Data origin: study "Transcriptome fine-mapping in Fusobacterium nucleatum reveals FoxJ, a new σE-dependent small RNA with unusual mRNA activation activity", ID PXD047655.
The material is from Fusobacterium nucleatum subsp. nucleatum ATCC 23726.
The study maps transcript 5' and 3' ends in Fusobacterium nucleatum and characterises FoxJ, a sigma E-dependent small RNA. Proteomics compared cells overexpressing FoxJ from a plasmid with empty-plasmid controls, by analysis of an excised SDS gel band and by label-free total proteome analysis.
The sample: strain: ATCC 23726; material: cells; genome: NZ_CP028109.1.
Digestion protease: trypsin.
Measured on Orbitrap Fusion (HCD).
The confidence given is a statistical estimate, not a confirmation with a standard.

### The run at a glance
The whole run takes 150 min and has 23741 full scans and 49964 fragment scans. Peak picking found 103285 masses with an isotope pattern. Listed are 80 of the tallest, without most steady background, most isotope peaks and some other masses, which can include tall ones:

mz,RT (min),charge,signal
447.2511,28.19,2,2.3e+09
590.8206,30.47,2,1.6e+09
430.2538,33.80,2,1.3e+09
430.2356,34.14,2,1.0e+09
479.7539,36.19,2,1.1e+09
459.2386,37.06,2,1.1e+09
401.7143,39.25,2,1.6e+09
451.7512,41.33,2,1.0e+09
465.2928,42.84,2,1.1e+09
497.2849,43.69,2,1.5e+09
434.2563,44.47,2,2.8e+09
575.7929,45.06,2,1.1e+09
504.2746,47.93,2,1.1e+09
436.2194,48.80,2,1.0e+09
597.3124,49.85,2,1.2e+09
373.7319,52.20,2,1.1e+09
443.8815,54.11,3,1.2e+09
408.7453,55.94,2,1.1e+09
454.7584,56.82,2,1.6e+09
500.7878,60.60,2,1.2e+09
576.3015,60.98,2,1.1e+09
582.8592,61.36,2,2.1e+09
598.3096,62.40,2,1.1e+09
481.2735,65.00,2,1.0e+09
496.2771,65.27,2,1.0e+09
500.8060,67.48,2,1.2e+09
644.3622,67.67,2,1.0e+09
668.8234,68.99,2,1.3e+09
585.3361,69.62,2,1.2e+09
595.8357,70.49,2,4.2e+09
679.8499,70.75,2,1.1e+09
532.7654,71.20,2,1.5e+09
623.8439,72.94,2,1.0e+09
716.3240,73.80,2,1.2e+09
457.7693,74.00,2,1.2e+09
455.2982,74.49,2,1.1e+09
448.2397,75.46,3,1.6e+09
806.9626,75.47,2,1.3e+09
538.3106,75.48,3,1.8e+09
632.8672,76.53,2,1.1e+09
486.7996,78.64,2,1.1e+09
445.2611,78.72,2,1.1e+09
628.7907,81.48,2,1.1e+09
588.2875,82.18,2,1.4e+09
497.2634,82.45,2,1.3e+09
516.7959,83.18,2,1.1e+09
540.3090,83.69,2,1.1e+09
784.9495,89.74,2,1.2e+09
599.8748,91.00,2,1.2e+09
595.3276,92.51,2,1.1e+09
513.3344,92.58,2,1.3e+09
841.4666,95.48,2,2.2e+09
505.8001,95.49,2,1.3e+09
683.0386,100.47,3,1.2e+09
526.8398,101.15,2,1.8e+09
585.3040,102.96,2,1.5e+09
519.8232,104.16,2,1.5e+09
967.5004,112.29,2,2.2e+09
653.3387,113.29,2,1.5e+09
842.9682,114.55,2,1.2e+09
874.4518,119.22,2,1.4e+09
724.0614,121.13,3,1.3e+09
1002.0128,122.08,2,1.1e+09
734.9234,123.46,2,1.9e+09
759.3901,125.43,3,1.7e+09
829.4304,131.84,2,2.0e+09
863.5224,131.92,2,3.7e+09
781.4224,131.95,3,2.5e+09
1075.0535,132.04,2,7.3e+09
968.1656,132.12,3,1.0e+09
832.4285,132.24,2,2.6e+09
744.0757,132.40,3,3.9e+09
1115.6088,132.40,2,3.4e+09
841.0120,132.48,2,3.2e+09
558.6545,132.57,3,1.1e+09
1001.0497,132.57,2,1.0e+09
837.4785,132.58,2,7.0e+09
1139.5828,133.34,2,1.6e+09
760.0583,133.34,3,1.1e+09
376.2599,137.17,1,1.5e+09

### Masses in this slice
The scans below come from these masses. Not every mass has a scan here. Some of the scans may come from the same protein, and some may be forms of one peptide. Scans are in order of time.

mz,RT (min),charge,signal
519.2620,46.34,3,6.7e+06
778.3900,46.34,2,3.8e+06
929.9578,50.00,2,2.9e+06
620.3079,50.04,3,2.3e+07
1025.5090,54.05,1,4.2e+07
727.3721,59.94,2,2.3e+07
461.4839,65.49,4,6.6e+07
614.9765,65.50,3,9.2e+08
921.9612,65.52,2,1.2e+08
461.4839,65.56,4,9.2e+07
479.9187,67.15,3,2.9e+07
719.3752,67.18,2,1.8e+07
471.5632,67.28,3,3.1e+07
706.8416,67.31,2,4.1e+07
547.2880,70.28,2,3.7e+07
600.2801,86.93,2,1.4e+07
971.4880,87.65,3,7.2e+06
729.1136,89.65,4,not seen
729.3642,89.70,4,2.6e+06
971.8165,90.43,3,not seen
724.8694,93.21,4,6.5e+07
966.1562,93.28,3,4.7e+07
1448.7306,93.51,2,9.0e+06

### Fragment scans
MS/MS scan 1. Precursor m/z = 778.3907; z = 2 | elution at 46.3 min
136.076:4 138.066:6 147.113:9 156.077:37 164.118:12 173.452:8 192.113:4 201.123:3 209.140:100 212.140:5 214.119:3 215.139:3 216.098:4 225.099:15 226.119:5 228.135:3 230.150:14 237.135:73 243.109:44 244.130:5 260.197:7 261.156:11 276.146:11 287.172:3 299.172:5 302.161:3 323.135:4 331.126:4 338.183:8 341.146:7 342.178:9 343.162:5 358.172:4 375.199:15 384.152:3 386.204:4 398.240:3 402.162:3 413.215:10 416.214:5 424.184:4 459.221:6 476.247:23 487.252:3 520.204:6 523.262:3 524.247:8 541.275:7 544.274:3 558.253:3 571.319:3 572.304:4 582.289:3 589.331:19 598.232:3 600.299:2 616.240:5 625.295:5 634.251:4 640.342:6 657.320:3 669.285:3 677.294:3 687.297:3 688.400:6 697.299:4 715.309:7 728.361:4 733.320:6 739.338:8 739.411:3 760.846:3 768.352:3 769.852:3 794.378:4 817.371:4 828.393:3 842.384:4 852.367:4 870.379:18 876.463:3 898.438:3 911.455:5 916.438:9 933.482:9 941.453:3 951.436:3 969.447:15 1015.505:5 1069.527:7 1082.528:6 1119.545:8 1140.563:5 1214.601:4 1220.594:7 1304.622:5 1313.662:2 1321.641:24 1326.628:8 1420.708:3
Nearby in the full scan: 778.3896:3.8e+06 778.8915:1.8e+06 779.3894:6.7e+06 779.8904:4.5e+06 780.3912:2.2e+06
Best candidate: TKGEAGTGDVVQAVSH
Certainty: 0.99
Lower-ranked matches: none found
Ions assigned:
| m/z | ion |
|---|---|
| 156.08 | y1 |
| 243.11 | y2 |
| 342.18 | y3 |
| 413.22 | y4 |
| 541.28 | y5 |
| 640.34 | y6 |
| 739.41 | y7 |
| 911.46 | y9 |
| 1069.53 | y11 |
| 1140.56 | y12 |
| 1326.63 | y14 |
| 230.15 | b2 |
| 287.17 | b3 |
| 416.21 | b4 |
| 487.25 | b5 |
| 544.27 | b6 |
| 817.37 | b9 |
| 916.44 | b10 |
| 1015.51 | b11 |
| 1214.60 | b13 |
| 1313.66 | b14 |
| 138.07 | y1-H2O |
| 225.10 | y2-H2O |
| 523.26 | y5-H2O |
| 524.25 | y5-NH3 |
| 212.14 | b2-H2O |
| 343.16 | b8-NH3^2 |
| 216.10 | internal GTG |
| 299.17 | internal VQA |
| 331.13 | internal GTGD |
| 386.20 | internal KGEA |
| 398.24 | internal VVQA |

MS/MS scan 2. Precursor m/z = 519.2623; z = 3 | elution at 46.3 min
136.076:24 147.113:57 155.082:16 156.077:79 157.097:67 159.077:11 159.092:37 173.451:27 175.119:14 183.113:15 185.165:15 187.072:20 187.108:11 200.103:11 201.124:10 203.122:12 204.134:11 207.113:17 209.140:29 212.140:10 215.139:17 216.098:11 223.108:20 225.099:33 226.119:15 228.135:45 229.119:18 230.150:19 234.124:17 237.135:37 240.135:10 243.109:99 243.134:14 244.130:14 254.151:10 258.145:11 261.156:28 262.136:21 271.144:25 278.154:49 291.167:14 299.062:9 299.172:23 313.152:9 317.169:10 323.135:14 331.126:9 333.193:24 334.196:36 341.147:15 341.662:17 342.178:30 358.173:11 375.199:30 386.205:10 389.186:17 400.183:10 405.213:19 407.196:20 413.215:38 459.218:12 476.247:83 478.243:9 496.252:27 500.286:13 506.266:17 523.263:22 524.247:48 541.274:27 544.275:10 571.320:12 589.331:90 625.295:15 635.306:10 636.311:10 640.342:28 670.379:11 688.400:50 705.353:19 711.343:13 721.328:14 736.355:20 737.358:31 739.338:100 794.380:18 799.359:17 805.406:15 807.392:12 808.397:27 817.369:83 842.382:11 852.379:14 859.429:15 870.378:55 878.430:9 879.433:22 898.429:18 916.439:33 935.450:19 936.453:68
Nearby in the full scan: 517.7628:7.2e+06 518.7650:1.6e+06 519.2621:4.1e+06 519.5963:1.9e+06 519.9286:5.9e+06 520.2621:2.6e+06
The same neutral mass as scan 1, in a different charge state and at about the same time. Shared peaks include scan 1's b9, b10, y1, y2, y3, y4, y5 and y6.
Best candidate: TKGEAGTGDVVQAVSH
Certainty: 0.99
Lower-ranked matches: none found
Ions assigned:
| m/z | ion |
|---|---|
| 156.08 | y1 |
| 243.11 | y2 |
| 342.18 | y3 |
| 413.22 | y4 |
| 207.11 | y4^2 |
| 541.27 | y5 |
| 271.14 | y5^2 |
| 640.34 | y6 |
| 635.31 | y13^2 |
| 230.15 | b2 |
| 244.13 | b5^2 |
| 544.28 | b6 |
| 817.37 | b9 |
| 916.44 | b10 |
| 225.10 | y2-H2O |
| 523.26 | y5-H2O |
| 524.25 | y5-NH3 |
| 262.14 | y5-H2O^2 |
| 212.14 | b2-H2O |
| 799.36 | b9-H2O |
| 400.18 | b9-H2O^2 |
| 898.43 | b10-H2O |
| 216.10 | internal GTG |
| 240.14 | internal AVS-H2O |
| 258.15 | internal AVS |
| 299.17 | internal VQA |
| 331.13 | internal GTGD |
| 386.21 | internal KGEA |

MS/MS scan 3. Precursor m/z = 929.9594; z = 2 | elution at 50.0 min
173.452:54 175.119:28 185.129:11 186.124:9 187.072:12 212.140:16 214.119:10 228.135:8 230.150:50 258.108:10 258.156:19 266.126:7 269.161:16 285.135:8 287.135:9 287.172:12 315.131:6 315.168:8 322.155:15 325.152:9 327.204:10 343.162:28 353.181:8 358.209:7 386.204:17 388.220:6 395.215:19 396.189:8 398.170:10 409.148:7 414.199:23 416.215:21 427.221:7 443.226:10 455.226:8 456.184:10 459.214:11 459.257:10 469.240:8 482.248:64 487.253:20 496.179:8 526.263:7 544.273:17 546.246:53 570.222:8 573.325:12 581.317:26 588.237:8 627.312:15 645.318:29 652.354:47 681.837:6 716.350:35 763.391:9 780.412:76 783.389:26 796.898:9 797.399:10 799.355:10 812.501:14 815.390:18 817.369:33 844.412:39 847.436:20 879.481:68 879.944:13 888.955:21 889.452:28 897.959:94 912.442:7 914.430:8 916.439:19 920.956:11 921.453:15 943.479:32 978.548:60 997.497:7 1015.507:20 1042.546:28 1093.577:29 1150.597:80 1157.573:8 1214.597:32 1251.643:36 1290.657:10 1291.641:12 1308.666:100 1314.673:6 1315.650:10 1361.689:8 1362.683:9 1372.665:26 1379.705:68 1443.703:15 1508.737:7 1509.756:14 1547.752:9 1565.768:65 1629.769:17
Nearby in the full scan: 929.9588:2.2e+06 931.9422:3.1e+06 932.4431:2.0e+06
Compared with scan 1, this peptide measures about 303.14 Da heavier. The peaks in common include that scan's b3, b4, b5, b6, b9, b10, b11 and b13. Moved by the same mass: that scan's y1 to 459.21 (y3 here), y2 to 546.25 (y4 here), y4 to 716.35 (y6 here), y5 to 844.41 (y7 here), y6 to 943.48 (y8 here).
Best candidate: TKGEAGTGDVVQAVSHM[+15.9949]R
Certainty: 0.99
Lower-ranked matches: none found
Ions assigned:
| m/z | ion |
|---|---|
| 175.12 | y1 |
| 322.16 | y2 |
| 459.21 | y3 |
| 546.25 | y4 |
| 716.35 | y6 |
| 844.41 | y7 |
| 943.48 | y8 |
| 1042.55 | y9 |
| 1157.57 | y10 |
| 1315.65 | y12 |
| 1372.67 | y13 |
| 1443.70 | y14 |
| 1629.77 | y16 |
| 815.39 | y16^2 |
| 230.15 | b2 |
| 287.17 | b3 |
| 416.22 | b4 |
| 487.25 | b5 |
| 544.27 | b6 |
| 645.32 | b7 |
| 817.37 | b9 |
| 916.44 | b10 |
| 1015.51 | b11 |
| 1214.60 | b13 |
| 258.16 | y2-CH4SO |
| 395.22 | y3-CH4SO |
| 482.25 | y4-CH4SO |
| 581.32 | y5-CH4SO |
| 652.35 | y6-CH4SO |
| 780.41 | y7-CH4SO |
| 879.48 | y8-CH4SO |
| 978.55 | y9-CH4SO |
| 1093.58 | y10-CH4SO |
| 1150.60 | y11-CH4SO |
| 1251.64 | y12-CH4SO |
| 1308.67 | y13-CH4SO |
| 1379.71 | y14-CH4SO |
| 1508.74 | y15-CH4SO |
| 1565.77 | y16-CH4SO |
| 783.39 | y16-CH4SO^2 |
| 212.14 | b2-H2O |
| 269.16 | b3-H2O |
| 469.24 | b5-H2O |
| 526.26 | b6-H2O |
| 627.31 | b7-H2O |
| 799.36 | b9-H2O |
| 997.50 | b11-H2O |
| 388.22 | a4 |
| 459.26 | a5 |
| 897.96 | p-CH4SO^2 |
| 920.96 | p-H2O^2 |
| 921.45 | p-NH3^2 |
| 258.11 | internal GEA |
| 287.14 | internal AGTG |
| 315.13 | internal GEAG |
| 315.17 | internal KGE |
| 327.20 | internal VVQ |
| 386.20 | internal KGEA |

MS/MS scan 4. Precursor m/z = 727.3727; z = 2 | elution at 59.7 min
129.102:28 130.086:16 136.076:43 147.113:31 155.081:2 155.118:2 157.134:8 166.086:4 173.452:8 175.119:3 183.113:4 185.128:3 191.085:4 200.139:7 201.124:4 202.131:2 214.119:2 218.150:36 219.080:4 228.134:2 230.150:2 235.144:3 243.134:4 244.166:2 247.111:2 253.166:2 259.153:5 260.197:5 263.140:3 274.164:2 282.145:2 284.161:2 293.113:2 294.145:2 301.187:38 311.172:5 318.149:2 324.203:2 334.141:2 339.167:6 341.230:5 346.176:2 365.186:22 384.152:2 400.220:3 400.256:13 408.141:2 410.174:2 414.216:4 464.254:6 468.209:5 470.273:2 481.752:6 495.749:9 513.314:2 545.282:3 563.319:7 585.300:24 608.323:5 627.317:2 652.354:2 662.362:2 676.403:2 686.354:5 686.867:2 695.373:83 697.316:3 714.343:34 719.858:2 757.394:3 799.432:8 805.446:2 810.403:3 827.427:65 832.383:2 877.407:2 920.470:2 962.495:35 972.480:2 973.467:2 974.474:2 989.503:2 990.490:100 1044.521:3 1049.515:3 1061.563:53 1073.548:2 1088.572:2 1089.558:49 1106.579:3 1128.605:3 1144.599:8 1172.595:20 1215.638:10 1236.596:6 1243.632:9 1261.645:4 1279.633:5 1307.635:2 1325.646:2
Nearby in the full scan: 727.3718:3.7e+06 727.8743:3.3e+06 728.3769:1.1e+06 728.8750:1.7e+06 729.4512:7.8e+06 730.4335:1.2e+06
Best candidate: ALREDELYVM[+15.9949]AK
Certainty: 0.99
Lower-ranked matches: none found
Ions assigned:
| m/z | ion |
|---|---|
| 147.11 | y1 |
| 218.15 | y2 |
| 365.19 | y3 |
| 464.25 | y4 |
| 627.32 | y5 |
| 185.13 | b2 |
| 341.23 | b3 |
| 470.27 | b4 |
| 585.30 | b5 |
| 714.34 | b6 |
| 827.43 | b7 |
| 414.22 | b7^2 |
| 990.49 | b8 |
| 495.75 | b8^2 |
| 1089.56 | b9 |
| 545.28 | b9^2 |
| 1236.60 | b10 |
| 1307.64 | b11 |
| 129.10 | y1-H2O |
| 130.09 | y1-NH3 |
| 200.14 | y2-H2O |
| 201.12 | y2-NH3 |
| 301.19 | y3-CH4SO |
| 400.26 | y4-CH4SO |
| 563.32 | y5-CH4SO |
| 676.40 | y6-CH4SO |
| 805.45 | y7-CH4SO |
| 920.47 | y8-CH4SO |
| 1049.52 | y9-CH4SO |
| 324.20 | b3-NH3 |
| 697.32 | b6-NH3 |
| 810.40 | b7-NH3 |
| 972.48 | b8-H2O |
| 973.47 | b8-NH3 |
| 1172.60 | b10-CH4SO |
| 1243.63 | b11-CH4SO |
| 157.13 | a2 |
| 799.43 | a7 |
| 962.50 | a8 |
| 1061.56 | a9 |
| 1279.63 | a11 |
| 695.37 | p-CH4SO^2 |
| 191.09 | internal M[+15.9949]A-CO |
| 219.08 | internal M[+15.9949]A |
| 235.14 | internal YV-CO |
| 243.13 | internal EL |
| 247.11 | internal VM[+15.9949] |
| 263.14 | internal YV |
| 318.15 | internal VM[+15.9949]A |
| 410.17 | internal YVM[+15.9949] |
| 136.08 | immonium Y |

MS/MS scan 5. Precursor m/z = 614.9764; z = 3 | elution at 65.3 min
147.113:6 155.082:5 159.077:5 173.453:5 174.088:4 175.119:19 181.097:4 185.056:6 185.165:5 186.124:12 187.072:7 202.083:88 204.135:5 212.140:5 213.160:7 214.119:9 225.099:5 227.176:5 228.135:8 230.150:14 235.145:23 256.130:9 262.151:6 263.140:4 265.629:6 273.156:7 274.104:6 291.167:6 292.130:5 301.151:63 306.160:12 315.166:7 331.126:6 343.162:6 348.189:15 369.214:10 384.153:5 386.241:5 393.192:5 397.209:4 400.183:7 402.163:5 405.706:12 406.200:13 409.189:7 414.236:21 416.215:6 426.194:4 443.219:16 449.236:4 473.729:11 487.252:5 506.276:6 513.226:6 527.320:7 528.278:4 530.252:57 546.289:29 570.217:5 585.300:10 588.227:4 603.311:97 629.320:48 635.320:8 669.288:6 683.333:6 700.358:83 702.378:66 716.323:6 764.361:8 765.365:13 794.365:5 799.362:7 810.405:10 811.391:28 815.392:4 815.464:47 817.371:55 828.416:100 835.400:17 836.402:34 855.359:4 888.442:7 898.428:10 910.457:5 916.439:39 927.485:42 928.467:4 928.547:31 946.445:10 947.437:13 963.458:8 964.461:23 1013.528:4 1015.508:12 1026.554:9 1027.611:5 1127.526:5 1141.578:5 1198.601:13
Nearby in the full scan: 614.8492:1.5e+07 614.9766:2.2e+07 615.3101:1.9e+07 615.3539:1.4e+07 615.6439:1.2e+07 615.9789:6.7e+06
Relative to scan 3, the neutral mass is about 16.00 Da lighter. Recurring here: scan 3's b2, b4, b5, b9, b10, b11 and y1. Moved by the same mass: scan 3's y2 to 306.16, y3 to 443.22, y4 to 530.25, y6 to 700.36, y7 to 828.42.
Best candidate: TKGEAGTGDVVQAVSHMR
Certainty: 0.99
Lower-ranked matches: none found
Ions assigned:
| m/z | ion |
|---|---|
| 175.12 | y1 |
| 306.16 | y2 |
| 443.22 | y3 |
| 530.25 | y4 |
| 265.63 | y4^2 |
| 629.32 | y5 |
| 315.17 | y5^2 |
| 700.36 | y6 |
| 828.42 | y7 |
| 927.49 | y8 |
| 1026.55 | y9 |
| 1141.58 | y10 |
| 1198.60 | y11 |
| 230.15 | b2 |
| 416.22 | b4 |
| 487.25 | b5 |
| 817.37 | b9 |
| 409.19 | b9^2 |
| 916.44 | b10 |
| 1015.51 | b11 |
| 426.19 | y3-NH3 |
| 513.23 | y4-NH3 |
| 683.33 | y6-NH3 |
| 810.41 | y7-H2O |
| 811.39 | y7-NH3 |
| 405.71 | y7-H2O^2 |
| 406.20 | y7-NH3^2 |
| 910.46 | y8-NH3 |
| 212.14 | b2-H2O |
| 343.16 | b8-NH3^2 |
| 799.36 | b9-H2O |
| 400.18 | b9-H2O^2 |
| 898.43 | b10-H2O |
| 888.44 | a10 |
| 159.08 | internal GT |
| 186.12 | internal KG |
| 187.07 | internal GE |
| 225.10 | internal SH |
| 228.14 | internal VQ |
| 274.10 | internal TGD |
| 331.13 | internal GTGD |
Probably mixed in: SNVLLVGPTGSGK (2+), giving y1 147.11, b2 202.08, y2 204.14, y3 291.17, b3 301.15, y4 348.19, b4 414.24, y5 449.24, b5 527.32, y6 546.29, y7 603.31, y8 702.38, y9 815.46, y10 928.55, y11 1027.61

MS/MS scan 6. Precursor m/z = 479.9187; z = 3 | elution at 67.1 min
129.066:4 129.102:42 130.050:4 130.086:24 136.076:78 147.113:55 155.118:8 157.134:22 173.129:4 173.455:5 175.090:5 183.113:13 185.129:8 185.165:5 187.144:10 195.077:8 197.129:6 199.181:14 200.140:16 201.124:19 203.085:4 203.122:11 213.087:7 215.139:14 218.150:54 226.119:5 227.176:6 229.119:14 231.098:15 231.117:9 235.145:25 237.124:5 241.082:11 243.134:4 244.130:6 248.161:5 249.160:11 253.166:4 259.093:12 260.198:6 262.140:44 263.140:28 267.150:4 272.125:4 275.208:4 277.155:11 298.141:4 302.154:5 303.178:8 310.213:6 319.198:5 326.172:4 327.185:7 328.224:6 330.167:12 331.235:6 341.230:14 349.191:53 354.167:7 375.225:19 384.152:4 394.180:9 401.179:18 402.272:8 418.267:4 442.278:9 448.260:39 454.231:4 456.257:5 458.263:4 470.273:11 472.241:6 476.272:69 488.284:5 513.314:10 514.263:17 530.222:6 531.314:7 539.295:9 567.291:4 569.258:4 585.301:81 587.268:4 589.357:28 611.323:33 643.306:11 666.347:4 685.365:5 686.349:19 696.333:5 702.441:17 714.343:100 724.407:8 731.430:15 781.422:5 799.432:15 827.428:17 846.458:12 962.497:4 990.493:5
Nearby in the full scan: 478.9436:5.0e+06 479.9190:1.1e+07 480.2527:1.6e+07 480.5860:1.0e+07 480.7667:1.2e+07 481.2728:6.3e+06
Relative to scan 4, the neutral mass is about 16.00 Da lighter. Shared peaks include scan 4's b3, b4, b5, b6, b7, b8, y1 and y2. Moved by the same mass: that scan's y3 to 349.19, y4 to 448.26, y5 to 611.32.
Best candidate: ALREDELYVMAK
Certainty: 0.99
Lower-ranked matches: none found
Ions assigned:
| m/z | ion |
|---|---|
| 147.11 | y1 |
| 218.15 | y2 |
| 349.19 | y3 |
| 448.26 | y4 |
| 611.32 | y5 |
| 724.41 | y6 |
| 185.13 | b2 |
| 341.23 | b3 |
| 470.27 | b4 |
| 585.30 | b5 |
| 714.34 | b6 |
| 827.43 | b7 |
| 990.49 | b8 |
| 129.10 | y1-H2O |
| 130.09 | y1-NH3 |
| 200.14 | y2-H2O |
| 201.12 | y2-NH3 |
| 567.29 | b5-H2O |
| 696.33 | b6-H2O |
| 157.13 | a2 |
| 442.28 | a4 |
| 686.35 | a6 |
| 799.43 | a7 |
| 962.50 | a8 |
| 175.09 | internal MA-CO |
| 203.09 | internal MA |
| 203.12 | internal VM-CO |
| 215.14 | internal EL-CO |
| 231.12 | internal VM |
| 235.15 | internal YV-CO |
| 243.13 | internal EL |
| 249.16 | internal LY-CO |
| 263.14 | internal YV |
| 277.16 | internal LY |
| 302.15 | internal VMA |
| 394.18 | internal YVM |
| 401.18 | internal RED |
| 514.26 | internal LRED |
| 530.22 | internal REDE |
| 136.08 | immonium Y |
Probably mixed in: LDSLEAAIK (2+), giving b2 229.12, y2 260.20, y3 331.24, y4 402.27, y5 531.31, y7 731.43, y8 846.46

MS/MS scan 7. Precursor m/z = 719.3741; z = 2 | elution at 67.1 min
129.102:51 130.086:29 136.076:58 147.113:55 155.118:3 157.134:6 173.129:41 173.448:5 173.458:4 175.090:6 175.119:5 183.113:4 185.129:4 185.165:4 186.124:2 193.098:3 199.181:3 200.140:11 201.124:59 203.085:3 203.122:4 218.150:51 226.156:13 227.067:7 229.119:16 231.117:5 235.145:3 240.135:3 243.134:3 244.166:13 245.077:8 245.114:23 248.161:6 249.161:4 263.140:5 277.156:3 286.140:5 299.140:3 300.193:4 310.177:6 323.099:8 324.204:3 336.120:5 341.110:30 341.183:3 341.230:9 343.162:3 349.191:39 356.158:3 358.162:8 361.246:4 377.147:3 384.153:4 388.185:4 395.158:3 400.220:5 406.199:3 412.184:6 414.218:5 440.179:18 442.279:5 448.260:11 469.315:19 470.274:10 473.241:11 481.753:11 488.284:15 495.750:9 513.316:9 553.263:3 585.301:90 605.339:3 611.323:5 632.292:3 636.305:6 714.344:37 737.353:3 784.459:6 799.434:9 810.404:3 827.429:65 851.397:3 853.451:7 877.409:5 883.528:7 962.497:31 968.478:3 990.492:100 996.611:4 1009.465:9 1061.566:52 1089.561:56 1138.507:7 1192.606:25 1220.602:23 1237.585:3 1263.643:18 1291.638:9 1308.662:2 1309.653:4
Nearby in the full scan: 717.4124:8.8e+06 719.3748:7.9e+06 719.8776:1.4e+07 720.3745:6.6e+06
Same neutral mass as scan 6, in a different charge state and at about the same time. Recurring here: scan 6's b6, b7, b8, y1, y2, y3, y4 and y5.
Best candidate: ALREDELYVMAK
Certainty: 0.99
Lower-ranked matches: none found
Ions assigned:
| m/z | ion |
|---|---|
| 147.11 | y1 |
| 218.15 | y2 |
| 349.19 | y3 |
| 448.26 | y4 |
| 611.32 | y5 |
| 853.45 | y7 |
| 968.48 | y8 |
| 185.13 | b2 |
| 341.23 | b3 |
| 470.27 | b4 |
| 585.30 | b5 |
| 714.34 | b6 |
| 827.43 | b7 |
| 414.22 | b7^2 |
| 990.49 | b8 |
| 495.75 | b8^2 |
| 1089.56 | b9 |
| 1220.60 | b10 |
| 1291.64 | b11 |
| 129.10 | y1-H2O |
| 130.09 | y1-NH3 |
| 200.14 | y2-H2O |
| 201.12 | y2-NH3 |
| 324.20 | b3-NH3 |
| 810.40 | b7-NH3 |
| 157.13 | a2 |
| 442.28 | a4 |
| 799.43 | a7 |
| 962.50 | a8 |
| 1061.57 | a9 |
| 1192.61 | a10 |
| 1263.64 | a11 |
| 175.09 | internal MA-CO |
| 203.09 | internal MA |
| 203.12 | internal VM-CO |
| 227.07 | internal ED-H2O |
| 231.12 | internal VM |
| 235.15 | internal YV-CO |
| 243.13 | internal EL |
| 245.08 | internal ED |
| 249.16 | internal LY-CO |
| 263.14 | internal YV |
| 277.16 | internal LY |
| 358.16 | internal DEL |
| 388.19 | internal ELY-H2O |
| 406.20 | internal ELY |
| 136.08 | immonium Y |
Probably mixed in: SLVESANTYYYK (2+), giving b3 300.19, y2 310.18, y3 473.24, y4 636.31, y5 737.35, y6 851.40, y8 1009.47, y9 1138.51, y10 1237.59

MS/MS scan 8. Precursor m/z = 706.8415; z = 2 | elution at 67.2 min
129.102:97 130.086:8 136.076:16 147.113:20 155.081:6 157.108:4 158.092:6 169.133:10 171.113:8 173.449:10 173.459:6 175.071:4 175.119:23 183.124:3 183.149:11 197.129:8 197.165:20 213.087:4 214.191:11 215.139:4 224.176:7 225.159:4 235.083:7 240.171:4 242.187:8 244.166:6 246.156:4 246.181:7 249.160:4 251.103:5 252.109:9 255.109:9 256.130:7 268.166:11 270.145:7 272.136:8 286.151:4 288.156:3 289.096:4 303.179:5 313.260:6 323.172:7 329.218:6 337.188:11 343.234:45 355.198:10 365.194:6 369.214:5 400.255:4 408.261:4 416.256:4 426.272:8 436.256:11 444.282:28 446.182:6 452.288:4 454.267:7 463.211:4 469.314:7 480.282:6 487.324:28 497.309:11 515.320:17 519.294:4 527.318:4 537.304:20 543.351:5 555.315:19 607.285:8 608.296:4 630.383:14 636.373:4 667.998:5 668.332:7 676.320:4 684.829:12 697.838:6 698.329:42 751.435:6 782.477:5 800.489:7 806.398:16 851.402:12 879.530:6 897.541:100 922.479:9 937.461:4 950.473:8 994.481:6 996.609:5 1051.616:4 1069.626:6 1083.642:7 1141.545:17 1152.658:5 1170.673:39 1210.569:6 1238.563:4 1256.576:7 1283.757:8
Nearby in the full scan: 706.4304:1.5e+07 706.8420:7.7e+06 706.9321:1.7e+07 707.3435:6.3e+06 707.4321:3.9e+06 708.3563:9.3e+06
Best candidate: RDFSTPFVC[+57.0215]GAR
Certainty: 0.99
Lower-ranked matches: none found
Ions assigned:
| m/z | ion |
|---|---|
| 175.12 | y1 |
| 246.16 | y2 |
| 303.18 | y3 |
| 463.21 | y4 |
| 806.40 | y7 |
| 994.48 | y9 |
| 1141.55 | y10 |
| 1256.58 | y11 |
| 272.14 | b2 |
| 607.29 | b5 |
| 851.40 | b7 |
| 950.47 | b8 |
| 1238.56 | b11 |
| 157.11 | y1-H2O |
| 158.09 | y1-NH3 |
| 286.15 | y3-NH3 |
| 446.18 | y4-NH3 |
| 255.11 | b2-NH3 |
| 922.48 | a8 |
| 1210.57 | a11 |
| 697.84 | p-H2O^2 |
| 698.33 | p-NH3^2 |
Probably mixed in: KISSVPGISVTPVK (2+), giving y1 147.11, b2 242.19, y2 246.18, b3 329.22, y3 343.23, y4 444.28, b5 515.32, y5 543.35, y6 630.38, b8 782.48, y8 800.49, y9 897.54, y10 996.61, b11 1069.63, y11 1083.64, y12 1170.67, y13 1283.76

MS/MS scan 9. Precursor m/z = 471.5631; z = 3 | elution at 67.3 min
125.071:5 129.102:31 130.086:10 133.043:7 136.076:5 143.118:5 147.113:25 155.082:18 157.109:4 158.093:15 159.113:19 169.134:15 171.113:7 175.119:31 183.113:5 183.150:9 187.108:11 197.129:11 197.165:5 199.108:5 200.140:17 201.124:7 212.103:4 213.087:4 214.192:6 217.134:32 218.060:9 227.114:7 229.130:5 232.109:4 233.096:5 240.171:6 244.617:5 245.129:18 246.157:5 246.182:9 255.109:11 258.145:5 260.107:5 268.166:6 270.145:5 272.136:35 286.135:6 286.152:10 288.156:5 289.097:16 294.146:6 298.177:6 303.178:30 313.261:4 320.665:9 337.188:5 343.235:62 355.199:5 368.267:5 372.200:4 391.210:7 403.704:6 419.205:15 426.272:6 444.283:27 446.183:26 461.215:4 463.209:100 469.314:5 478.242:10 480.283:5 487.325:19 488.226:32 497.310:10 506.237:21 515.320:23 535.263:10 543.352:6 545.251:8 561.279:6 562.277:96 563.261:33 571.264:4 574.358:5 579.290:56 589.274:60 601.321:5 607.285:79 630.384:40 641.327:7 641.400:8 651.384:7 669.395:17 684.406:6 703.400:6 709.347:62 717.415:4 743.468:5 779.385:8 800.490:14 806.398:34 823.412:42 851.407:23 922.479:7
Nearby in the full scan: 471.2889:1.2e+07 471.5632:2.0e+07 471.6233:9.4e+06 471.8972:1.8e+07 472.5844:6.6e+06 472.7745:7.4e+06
The same neutral mass as scan 8, at another charge and at about the same time. The peaks in common include that scan's b2, b5, b7, y1, y2, y3, y4 and y7.
Best candidate: RDFSTPFVC[+57.0215]GAR
Certainty: 0.99
Lower-ranked matches: none found
Ions assigned:
| m/z | ion |
|---|---|
| 175.12 | y1 |
| 246.16 | y2 |
| 303.18 | y3 |
| 463.21 | y4 |
| 232.11 | y4^2 |
| 562.28 | y5 |
| 709.35 | y6 |
| 806.40 | y7 |
| 403.70 | y7^2 |
| 272.14 | b2 |
| 419.21 | b3 |
| 506.24 | b4 |
| 607.29 | b5 |
| 851.41 | b7 |
| 157.11 | y1-H2O |
| 158.09 | y1-NH3 |
| 229.13 | y2-NH3 |
| 286.15 | y3-NH3 |
| 446.18 | y4-NH3 |
| 545.25 | y5-NH3 |
| 255.11 | b2-NH3 |
| 488.23 | b4-H2O |
| 244.62 | b4-H2O^2 |
| 589.27 | b5-H2O |
| 391.21 | a3 |
| 478.24 | a4 |
| 579.29 | a5 |
| 823.41 | a7 |
| 171.11 | internal TP-CO |
| 199.11 | internal TP |
| 217.13 | internal PF-CO |
| 218.06 | internal C[+57.0215]G |
| 245.13 | internal PF |
| 260.11 | internal VC[+57.0215] |
| 289.10 | internal C[+57.0215]GA |
| 133.04 | immonium C(cam) |
Probably mixed in: KISSVPGISVTPVK (3+), giving y1 147.11, y2 246.18, y3 343.24, y4 444.28, b5 515.32, y5 543.35, y6 630.38, b7 669.40, y7 743.47, y8 800.49

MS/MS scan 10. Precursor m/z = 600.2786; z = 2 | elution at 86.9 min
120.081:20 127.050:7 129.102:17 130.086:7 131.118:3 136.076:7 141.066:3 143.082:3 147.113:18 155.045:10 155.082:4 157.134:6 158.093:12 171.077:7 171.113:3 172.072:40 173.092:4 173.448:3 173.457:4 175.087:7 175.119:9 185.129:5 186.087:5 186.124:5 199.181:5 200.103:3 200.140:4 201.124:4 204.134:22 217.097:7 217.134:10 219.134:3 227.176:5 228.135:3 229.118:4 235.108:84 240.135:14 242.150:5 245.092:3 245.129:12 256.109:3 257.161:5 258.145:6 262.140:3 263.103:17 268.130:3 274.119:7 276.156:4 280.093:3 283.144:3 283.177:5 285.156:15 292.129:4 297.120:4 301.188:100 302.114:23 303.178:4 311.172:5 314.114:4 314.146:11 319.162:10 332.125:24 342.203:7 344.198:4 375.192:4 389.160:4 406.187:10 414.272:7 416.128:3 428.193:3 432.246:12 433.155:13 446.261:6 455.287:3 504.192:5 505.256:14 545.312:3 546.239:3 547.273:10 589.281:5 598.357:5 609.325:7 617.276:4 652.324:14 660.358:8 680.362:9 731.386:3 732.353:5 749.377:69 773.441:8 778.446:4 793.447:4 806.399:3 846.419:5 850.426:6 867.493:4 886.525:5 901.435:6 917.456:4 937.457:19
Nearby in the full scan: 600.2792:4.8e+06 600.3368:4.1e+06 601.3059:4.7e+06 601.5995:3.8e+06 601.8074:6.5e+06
Best candidate: DFSTPFVCGAR
Certainty: 0.99
Lower-ranked matches: none found
Ions assigned:
| m/z | ion |
|---|---|
| 175.12 | y1 |
| 303.18 | y3 |
| 406.19 | y4 |
| 505.26 | y5 |
| 652.32 | y6 |
| 749.38 | y7 |
| 375.19 | y7^2 |
| 850.43 | y8 |
| 937.46 | y9 |
| 263.10 | b2 |
| 158.09 | y1-NH3 |
| 389.16 | y4-NH3 |
| 732.35 | y7-NH3 |
| 245.09 | b2-H2O |
| 332.13 | b3-H2O |
| 235.11 | a2 |
| 344.20 | internal PFV |
| 120.08 | immonium F |

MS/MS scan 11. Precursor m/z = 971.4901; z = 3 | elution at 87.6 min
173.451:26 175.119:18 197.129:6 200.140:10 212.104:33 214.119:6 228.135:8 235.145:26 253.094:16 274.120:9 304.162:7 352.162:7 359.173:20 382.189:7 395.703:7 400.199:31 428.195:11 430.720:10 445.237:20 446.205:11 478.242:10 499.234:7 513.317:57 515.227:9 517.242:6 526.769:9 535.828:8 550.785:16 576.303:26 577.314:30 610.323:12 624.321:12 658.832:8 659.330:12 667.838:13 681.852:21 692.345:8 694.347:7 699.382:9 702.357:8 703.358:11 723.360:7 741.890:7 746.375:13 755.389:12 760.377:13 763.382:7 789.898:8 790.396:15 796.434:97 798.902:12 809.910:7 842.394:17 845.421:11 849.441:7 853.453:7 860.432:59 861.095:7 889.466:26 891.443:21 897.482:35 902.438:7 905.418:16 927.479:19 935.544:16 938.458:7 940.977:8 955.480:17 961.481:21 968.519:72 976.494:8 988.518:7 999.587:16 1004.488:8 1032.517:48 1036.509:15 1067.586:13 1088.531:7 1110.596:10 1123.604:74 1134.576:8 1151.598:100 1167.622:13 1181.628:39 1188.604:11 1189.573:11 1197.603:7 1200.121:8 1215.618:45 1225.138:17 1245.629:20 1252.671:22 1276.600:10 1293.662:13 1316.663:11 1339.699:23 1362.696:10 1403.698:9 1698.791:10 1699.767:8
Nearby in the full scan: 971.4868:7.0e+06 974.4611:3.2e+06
Best candidate: YVHDNGRLPVPNFSAGGVATPADAALM[+15.9949]R
Certainty: 0.99
Lower-ranked matches: none found
Ions assigned:
| m/z | ion |
|---|---|
| 175.12 | y1 |
| 577.31 | y5 |
| 692.35 | y6 |
| 763.38 | y7 |
| 860.43 | y8 |
| 430.72 | y8^2 |
| 961.48 | y9 |
| 1032.52 | y10 |
| 1188.60 | y12 |
| 1245.63 | y13 |
| 1316.66 | y14 |
| 658.83 | y14^2 |
| 1403.70 | y15 |
| 702.36 | y15^2 |
| 400.20 | b3 |
| 515.23 | b4 |
| 842.39 | b7 |
| 955.48 | b8 |
| 478.24 | b8^2 |
| 526.77 | b9^2 |
| 1151.60 | b10 |
| 576.30 | b10^2 |
| 1362.70 | b12 |
| 681.85 | b12^2 |
| 755.39 | b13^2 |
| 798.90 | b14^2 |
| 891.44 | b17^2 |
| 940.98 | b18^2 |
| 976.49 | b19^2 |
| 513.32 | y5-CH4SO |
| 699.38 | y7-CH4SO |
| 796.43 | y8-CH4SO |
| 897.48 | y9-CH4SO |
| 968.52 | y10-CH4SO |
| 1067.59 | y11-CH4SO |
| 1181.63 | y13-CH4SO |
| 1252.67 | y14-CH4SO |
| 1339.70 | y15-CH4SO |
| 938.46 | b8-NH3 |
| 1134.58 | b10-NH3 |
| 746.38 | b13-H2O^2 |
| 789.90 | b14-H2O^2 |
| 790.40 | b14-NH3^2 |
| 235.15 | a2 |
| 927.48 | a8 |
| 1123.60 | a10 |
| 214.12 | internal GGV |
| 228.14 | internal GVA |
| 352.16 | internal VHD |
| 359.17 | internal PNF |
| 446.21 | internal PNFS |
| 517.24 | internal PNFSA |
| 659.33 | y14^2 M+1 |

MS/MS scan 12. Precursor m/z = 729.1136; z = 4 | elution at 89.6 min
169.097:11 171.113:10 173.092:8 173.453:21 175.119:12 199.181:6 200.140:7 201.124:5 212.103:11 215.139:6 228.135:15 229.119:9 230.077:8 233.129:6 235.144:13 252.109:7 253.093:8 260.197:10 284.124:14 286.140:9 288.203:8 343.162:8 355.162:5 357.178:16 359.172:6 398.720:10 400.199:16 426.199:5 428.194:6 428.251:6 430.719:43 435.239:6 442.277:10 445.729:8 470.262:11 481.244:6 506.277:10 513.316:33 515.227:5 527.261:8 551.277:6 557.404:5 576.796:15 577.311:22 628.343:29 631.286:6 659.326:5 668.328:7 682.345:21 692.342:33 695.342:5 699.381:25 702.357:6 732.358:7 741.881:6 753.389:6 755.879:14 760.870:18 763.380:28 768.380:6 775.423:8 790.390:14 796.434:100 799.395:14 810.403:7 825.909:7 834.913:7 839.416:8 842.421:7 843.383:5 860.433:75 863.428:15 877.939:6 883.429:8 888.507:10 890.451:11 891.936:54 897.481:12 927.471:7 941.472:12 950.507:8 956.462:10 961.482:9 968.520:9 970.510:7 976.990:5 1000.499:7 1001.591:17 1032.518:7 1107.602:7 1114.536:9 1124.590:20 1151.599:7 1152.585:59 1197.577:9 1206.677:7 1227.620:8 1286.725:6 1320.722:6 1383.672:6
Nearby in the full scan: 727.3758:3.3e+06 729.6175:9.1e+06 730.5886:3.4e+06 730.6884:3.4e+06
Relative to scan 11, this peptide measures about 0.98 Da heavier. The peaks in common include scan 11's y5, y6, y7, y8, y8^2, y9, y10 and y15^2. Moved by the same mass, divided by the ion's charge: that scan's b7 to 843.38, b8 to 956.46, b9^2 to 527.26, b10 to 1152.59, b10^2 to 576.80.
Best candidate: YVHDN[+0.9840]GRLPVPNFSAGGVATPADAALM[+15.9949]R
Certainty: 0.95
Lower-ranked matches: none found
Ions assigned:
| m/z | ion |
|---|---|
| 175.12 | y1 |
| 435.24 | y3 |
| 506.28 | y4 |
| 577.31 | y5 |
| 692.34 | y6 |
| 763.38 | y7 |
| 860.43 | y8 |
| 430.72 | y8^2 |
| 961.48 | y9 |
| 481.24 | y9^2 |
| 1032.52 | y10 |
| 702.36 | y15^2 |
| 400.20 | b3 |
| 515.23 | b4 |
| 843.38 | b7 |
| 956.46 | b8 |
| 527.26 | b9^2 |
| 1152.59 | b10 |
| 576.80 | b10^2 |
| 682.35 | b12^2 |
| 755.88 | b13^2 |
| 799.40 | b14^2 |
| 834.91 | b15^2 |
| 863.43 | b16^2 |
| 891.94 | b17^2 |
| 941.47 | b18^2 |
| 976.99 | b19^2 |
| 442.28 | y4-CH4SO |
| 513.32 | y5-CH4SO |
| 628.34 | y6-CH4SO |
| 699.38 | y7-CH4SO |
| 796.43 | y8-CH4SO |
| 842.42 | y8-H2O |
| 398.72 | y8-CH4SO^2 |
| 897.48 | y9-CH4SO |
| 968.52 | y10-CH4SO |
| 1227.62 | y13-H2O |
| 790.39 | b14-H2O^2 |
| 825.91 | b15-H2O^2 |
| 883.43 | b17-NH3^2 |
| 235.14 | a2 |
| 1124.59 | a10 |
| 169.10 | internal PA |
| 171.11 | internal VA |
| 173.09 | internal AT |
| 212.10 | internal PN |
| 228.14 | internal GVA |
| 253.09 | internal HD |
| 284.12 | internal PAD |
| 355.16 | internal PADA |
| 359.17 | internal PNF |
| 426.20 | internal PADAA |

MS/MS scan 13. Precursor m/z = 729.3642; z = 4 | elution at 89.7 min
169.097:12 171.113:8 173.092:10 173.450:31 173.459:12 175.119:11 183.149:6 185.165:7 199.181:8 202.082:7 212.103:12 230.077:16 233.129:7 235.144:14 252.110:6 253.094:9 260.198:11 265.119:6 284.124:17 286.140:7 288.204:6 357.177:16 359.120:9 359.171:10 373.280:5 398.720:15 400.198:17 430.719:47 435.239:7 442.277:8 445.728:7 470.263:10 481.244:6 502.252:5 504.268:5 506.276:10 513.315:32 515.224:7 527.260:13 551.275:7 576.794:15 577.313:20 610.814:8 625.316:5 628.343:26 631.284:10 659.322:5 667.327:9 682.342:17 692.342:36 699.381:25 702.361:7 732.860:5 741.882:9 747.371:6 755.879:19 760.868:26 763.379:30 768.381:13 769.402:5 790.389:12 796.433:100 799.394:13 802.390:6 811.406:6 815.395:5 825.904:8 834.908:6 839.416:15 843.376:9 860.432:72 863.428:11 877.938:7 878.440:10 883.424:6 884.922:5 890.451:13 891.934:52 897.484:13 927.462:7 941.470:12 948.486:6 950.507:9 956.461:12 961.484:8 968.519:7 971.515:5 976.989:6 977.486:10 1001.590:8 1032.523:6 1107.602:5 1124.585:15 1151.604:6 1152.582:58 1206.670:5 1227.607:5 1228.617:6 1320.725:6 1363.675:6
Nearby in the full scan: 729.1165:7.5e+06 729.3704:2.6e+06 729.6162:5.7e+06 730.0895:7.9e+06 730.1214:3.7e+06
Best candidate: YVHDN[+0.9840]GRLPVPNFSAGGVATPADAALM[+15.9949]R as its M+1 isotope
Certainty: 0.90
Lower-ranked matches: none found
Ions assigned:
| m/z | ion |
|---|---|
| 175.12 | y1 |
| 435.24 | y3 |
| 506.28 | y4 |
| 577.31 | y5 |
| 692.34 | y6 |
| 763.38 | y7 |
| 860.43 | y8 |
| 430.72 | y8^2 |
| 961.48 | y9 |
| 481.24 | y9^2 |
| 1032.52 | y10 |
| 702.36 | y15^2 |
| 400.20 | b3 |
| 515.22 | b4 |
| 843.38 | b7 |
| 956.46 | b8 |
| 527.26 | b9^2 |
| 1152.58 | b10 |
| 576.79 | b10^2 |
| 625.32 | b11^2 |
| 1363.68 | b12 |
| 682.34 | b12^2 |
| 755.88 | b13^2 |
| 799.39 | b14^2 |
| 834.91 | b15^2 |
| 863.43 | b16^2 |
| 891.93 | b17^2 |
| 941.47 | b18^2 |
| 976.99 | b19^2 |
| 442.28 | y4-CH4SO |
| 513.32 | y5-CH4SO |
| 628.34 | y6-CH4SO |
| 699.38 | y7-CH4SO |
| 796.43 | y8-CH4SO |
| 398.72 | y8-CH4SO^2 |
| 897.48 | y9-CH4SO |
| 968.52 | y10-CH4SO |
| 1227.61 | y13-H2O |
| 1228.62 | y13-NH3 |
| 747.37 | b13-NH3^2 |
| 790.39 | b14-H2O^2 |
| 825.90 | b15-H2O^2 |
| 883.42 | b17-NH3^2 |
| 235.14 | a2 |
| 1124.59 | a10 |
| 169.10 | internal PA |
| 171.11 | internal VA |
| 173.09 | internal AT |
| 212.10 | internal PN |
| 253.09 | internal HD |
| 284.12 | internal PAD |
| 359.17 | internal PNF |
| 977.49 | b19^2 M+1 |

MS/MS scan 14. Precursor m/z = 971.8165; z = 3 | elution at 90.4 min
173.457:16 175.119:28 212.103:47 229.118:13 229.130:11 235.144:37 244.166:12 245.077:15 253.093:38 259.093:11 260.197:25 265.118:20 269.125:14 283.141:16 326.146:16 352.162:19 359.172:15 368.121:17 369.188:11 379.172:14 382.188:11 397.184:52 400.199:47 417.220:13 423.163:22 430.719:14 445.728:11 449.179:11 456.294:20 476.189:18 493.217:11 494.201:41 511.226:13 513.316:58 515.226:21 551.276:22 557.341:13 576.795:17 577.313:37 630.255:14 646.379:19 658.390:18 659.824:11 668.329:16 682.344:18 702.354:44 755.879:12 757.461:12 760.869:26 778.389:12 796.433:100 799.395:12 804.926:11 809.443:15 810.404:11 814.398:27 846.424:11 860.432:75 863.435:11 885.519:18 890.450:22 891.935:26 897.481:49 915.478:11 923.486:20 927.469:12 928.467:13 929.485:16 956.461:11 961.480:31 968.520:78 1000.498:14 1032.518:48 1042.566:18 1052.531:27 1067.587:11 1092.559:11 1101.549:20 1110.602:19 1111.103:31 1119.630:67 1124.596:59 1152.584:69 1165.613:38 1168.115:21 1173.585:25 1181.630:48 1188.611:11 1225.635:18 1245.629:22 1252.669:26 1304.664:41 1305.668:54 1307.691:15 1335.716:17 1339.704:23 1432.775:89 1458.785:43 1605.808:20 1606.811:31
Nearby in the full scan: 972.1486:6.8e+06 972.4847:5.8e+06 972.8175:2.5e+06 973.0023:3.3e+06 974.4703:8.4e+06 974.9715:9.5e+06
Same neutral mass as scan 12, at another charge. Shared peaks include that scan's b17^2, y1, y5, y8, y8^2, y9, y10 and y15^2.
Best candidate: YVHDN[+0.9840]GRLPVPNFSAGGVATPADAALM[+15.9949]R
Certainty: 0.98
Lower-ranked matches: none found
Ions assigned:
| m/z | ion |
|---|---|
| 175.12 | y1 |
| 577.31 | y5 |
| 860.43 | y8 |
| 430.72 | y8^2 |
| 961.48 | y9 |
| 1032.52 | y10 |
| 1188.61 | y12 |
| 1245.63 | y13 |
| 702.35 | y15^2 |
| 400.20 | b3 |
| 515.23 | b4 |
| 630.26 | b5 |
| 956.46 | b8 |
| 1152.58 | b10 |
| 576.80 | b10^2 |
| 682.34 | b12^2 |
| 755.88 | b13^2 |
| 799.40 | b14^2 |
| 891.94 | b17^2 |
| 513.32 | y5-CH4SO |
| 796.43 | y8-CH4SO |
| 897.48 | y9-CH4SO |
| 968.52 | y10-CH4SO |
| 1067.59 | y11-CH4SO |
| 1181.63 | y13-CH4SO |
| 1252.67 | y14-CH4SO |
| 1339.70 | y15-CH4SO |
| 235.14 | a2 |
| 928.47 | a8 |
| 1124.60 | a10 |
| 352.16 | internal VHD |
| 359.17 | internal PNF |
| 368.12 | internal HDN[+0.9840] |

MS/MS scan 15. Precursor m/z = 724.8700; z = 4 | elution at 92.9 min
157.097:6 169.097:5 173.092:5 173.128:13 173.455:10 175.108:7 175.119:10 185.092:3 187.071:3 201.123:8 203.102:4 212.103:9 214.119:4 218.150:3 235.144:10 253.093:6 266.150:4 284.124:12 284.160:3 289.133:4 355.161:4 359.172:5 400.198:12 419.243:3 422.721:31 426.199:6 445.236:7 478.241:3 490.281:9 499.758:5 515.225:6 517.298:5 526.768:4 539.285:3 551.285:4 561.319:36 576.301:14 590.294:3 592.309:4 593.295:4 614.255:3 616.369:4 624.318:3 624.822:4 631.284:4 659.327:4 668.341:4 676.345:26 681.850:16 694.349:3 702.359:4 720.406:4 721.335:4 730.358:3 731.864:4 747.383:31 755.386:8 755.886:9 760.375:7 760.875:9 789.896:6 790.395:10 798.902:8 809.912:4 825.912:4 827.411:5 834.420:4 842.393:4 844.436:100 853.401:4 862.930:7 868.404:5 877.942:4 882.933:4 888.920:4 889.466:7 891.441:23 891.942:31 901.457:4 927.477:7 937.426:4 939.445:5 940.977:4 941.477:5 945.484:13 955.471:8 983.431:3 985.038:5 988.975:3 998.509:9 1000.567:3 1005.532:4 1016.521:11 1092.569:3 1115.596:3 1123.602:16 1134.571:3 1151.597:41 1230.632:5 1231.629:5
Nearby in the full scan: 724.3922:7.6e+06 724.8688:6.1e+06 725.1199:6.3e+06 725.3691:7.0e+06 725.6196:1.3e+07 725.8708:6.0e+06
Compared with scan 11, the neutral mass is about 16.00 Da lighter. Recurring here: that scan's b10, b10^2, b12^2, b13^2, b14^2, b17^2, b18^2 and y1. Moved by the same mass, divided by the ion's charge: scan 11's y5 to 561.32, y6 to 676.35, y7 to 747.38, y8 to 844.44, y8^2 to 422.72.
Best candidate: YVHDNGRLPVPNFSAGGVATPADAALMR
Certainty: 0.99
Lower-ranked matches: none found
Ions assigned:
| m/z | ion |
|---|---|
| 175.12 | y1 |
| 419.24 | y3 |
| 490.28 | y4 |
| 561.32 | y5 |
| 676.35 | y6 |
| 747.38 | y7 |
| 844.44 | y8 |
| 422.72 | y8^2 |
| 945.48 | y9 |
| 1016.52 | y10 |
| 1115.60 | y11 |
| 694.35 | y15^2 |
| 400.20 | b3 |
| 515.23 | b4 |
| 842.39 | b7 |
| 955.47 | b8 |
| 478.24 | b8^2 |
| 526.77 | b9^2 |
| 1151.60 | b10 |
| 576.30 | b10^2 |
| 681.85 | b12^2 |
| 755.39 | b13^2 |
| 798.90 | b14^2 |
| 834.42 | b15^2 |
| 862.93 | b16^2 |
| 891.44 | b17^2 |
| 940.98 | b18^2 |
| 289.13 | y2-NH3 |
| 730.36 | y7-NH3 |
| 827.41 | y8-NH3 |
| 927.48 | y9-H2O |
| 998.51 | y10-H2O |
| 499.76 | y10-H2O^2 |
| 1134.57 | b10-NH3 |
| 1230.63 | b11-H2O |
| 1231.63 | b11-NH3 |
| 789.90 | b14-H2O^2 |
| 825.91 | b15-NH3^2 |
| 882.93 | b17-NH3^2 |
| 235.14 | a2 |
| 1123.60 | a10 |
| 157.10 | internal GV |
| 169.10 | internal PA |
| 173.09 | internal AT |
| 187.07 | internal AD |
| 212.10 | internal PN |
| 214.12 | internal GGV |
| 253.09 | internal HD |
| 284.12 | internal PAD |
| 355.16 | internal PADA |
| 359.17 | internal PNF |
| 426.20 | internal PADAA |
| 539.29 | internal PADAAL |
| 755.89 | b13^2 M+1 |
| 790.40 | b14-H2O^2 M+1 |
| 891.94 | b17^2 M+1 |
| 941.48 | b18^2 M+1 |

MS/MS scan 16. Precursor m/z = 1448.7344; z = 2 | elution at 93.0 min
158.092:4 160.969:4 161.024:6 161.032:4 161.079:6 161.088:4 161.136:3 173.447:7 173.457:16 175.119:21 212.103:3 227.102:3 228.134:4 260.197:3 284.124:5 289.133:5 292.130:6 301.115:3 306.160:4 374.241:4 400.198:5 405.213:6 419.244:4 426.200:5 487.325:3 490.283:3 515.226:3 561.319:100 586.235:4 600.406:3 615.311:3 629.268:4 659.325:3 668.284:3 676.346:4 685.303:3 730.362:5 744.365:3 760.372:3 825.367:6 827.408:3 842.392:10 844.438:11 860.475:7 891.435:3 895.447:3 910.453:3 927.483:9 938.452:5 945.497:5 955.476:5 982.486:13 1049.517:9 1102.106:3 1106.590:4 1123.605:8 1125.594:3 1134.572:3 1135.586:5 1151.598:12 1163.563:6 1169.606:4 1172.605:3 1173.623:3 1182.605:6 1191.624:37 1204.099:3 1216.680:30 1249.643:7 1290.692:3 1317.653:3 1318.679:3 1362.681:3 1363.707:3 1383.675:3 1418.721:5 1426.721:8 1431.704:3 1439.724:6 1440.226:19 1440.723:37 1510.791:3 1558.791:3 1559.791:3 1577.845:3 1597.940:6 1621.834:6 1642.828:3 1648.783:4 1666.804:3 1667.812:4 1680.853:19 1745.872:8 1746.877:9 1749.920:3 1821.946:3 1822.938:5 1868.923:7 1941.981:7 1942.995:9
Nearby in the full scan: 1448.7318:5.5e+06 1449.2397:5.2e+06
Same neutral mass as scan 15, at another charge and at about the same time. Recurring here: that scan's b17^2, y1, y3, y4, y5, y6, y8 and y9.
Best candidate: YVHDNGRLPVPNFSAGGVATPADAALMR
Certainty: 0.99
Lower-ranked matches: none found
Ions assigned:
| m/z | ion |
|---|---|
| 175.12 | y1 |
| 306.16 | y2 |
| 419.24 | y3 |
| 490.28 | y4 |
| 561.32 | y5 |
| 676.35 | y6 |
| 844.44 | y8 |
| 945.50 | y9 |
| 1172.61 | y12 |
| 1745.87 | y18 |
| 1941.98 | y20 |
| 1191.62 | y24^2 |
| 1317.65 | y26^2 |
| 400.20 | b3 |
| 515.23 | b4 |
| 629.27 | b5 |
| 842.39 | b7 |
| 955.48 | b8 |
| 1151.60 | b10 |
| 1362.68 | b12 |
| 1667.81 | b15 |
| 891.44 | b17^2 |
| 1204.10 | b24^2 |
| 158.09 | y1-NH3 |
| 289.13 | y2-NH3 |
| 659.33 | y6-NH3 |
| 730.36 | y7-NH3 |
| 827.41 | y8-NH3 |
| 927.48 | y9-H2O |
| 1125.59 | y23-H2O^2 |
| 1182.61 | y24-H2O^2 |
| 668.28 | b6-H2O |
| 825.37 | b7-NH3 |
| 938.45 | b8-NH3 |
| 1134.57 | b10-NH3 |
| 1123.61 | a10 |
| 1439.72 | p-H2O^2 |
| 1440.23 | p-NH3^2 |
| 212.10 | internal PN |
| 228.13 | internal GVA |
| 284.12 | internal PAD |
| 426.20 | internal PADAA |
| 1440.72 | p-NH3^2 M+1 |
| 1746.88 | y18 M+1 |
| 1943.00 | y20 M+1 |

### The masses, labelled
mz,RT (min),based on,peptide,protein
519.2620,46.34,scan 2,TKGEAGTGDVVQAVSH,pdxS
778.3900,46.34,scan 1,TKGEAGTGDVVQAVSH,pdxS
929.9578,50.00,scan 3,TKGEAGTGDVVQAVSHM[+15.9949]R,pdxS
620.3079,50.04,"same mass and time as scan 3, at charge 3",TKGEAGTGDVVQAVSHM[+15.9949]R,pdxS
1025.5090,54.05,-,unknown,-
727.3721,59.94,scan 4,ALREDELYVM[+15.9949]AK,pdxS
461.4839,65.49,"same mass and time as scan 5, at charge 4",TKGEAGTGDVVQAVSHMR,pdxS
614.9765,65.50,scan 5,TKGEAGTGDVVQAVSHMR,pdxS
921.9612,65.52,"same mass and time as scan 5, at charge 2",TKGEAGTGDVVQAVSHMR,pdxS
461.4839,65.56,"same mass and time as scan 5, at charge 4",TKGEAGTGDVVQAVSHMR,pdxS
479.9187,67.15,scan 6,ALREDELYVMAK,pdxS
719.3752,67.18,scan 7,ALREDELYVMAK,pdxS
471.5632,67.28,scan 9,RDFSTPFVC[+57.0215]GAR,pdxS
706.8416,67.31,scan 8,RDFSTPFVC[+57.0215]GAR,pdxS
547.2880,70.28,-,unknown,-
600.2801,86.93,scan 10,DFSTPFVCGAR,pdxS
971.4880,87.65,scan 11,YVHDNGRLPVPNFSAGGVATPADAALM[+15.9949]R,pdxS
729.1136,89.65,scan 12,YVHDN[+0.9840]GRLPVPNFSAGGVATPADAALM[+15.9949]R,pdxS
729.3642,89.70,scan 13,YVHDN[+0.9840]GRLPVPNFSAGGVATPADAALM[+15.9949]R as its M+1 isotope,pdxS
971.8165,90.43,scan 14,YVHDN[+0.9840]GRLPVPNFSAGGVATPADAALM[+15.9949]R,pdxS
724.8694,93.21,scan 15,YVHDNGRLPVPNFSAGGVATPADAALMR,pdxS
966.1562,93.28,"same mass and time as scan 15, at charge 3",YVHDNGRLPVPNFSAGGVATPADAALMR,pdxS
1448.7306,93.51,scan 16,YVHDNGRLPVPNFSAGGVATPADAALMR,pdxS

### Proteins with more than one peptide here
- Scans 1, 2, 3, 4, 5, 6, 7, 8, 9, 10, 11, 12, 13, 14, 15 and 16: 6 peptides of Pyridoxal 5'-phosphate synthase subunit PdxS (pdxS, Q8RDP7). These scans cover residues 107-118, 136-153, 164-175 and 186-213 of its 280 residues.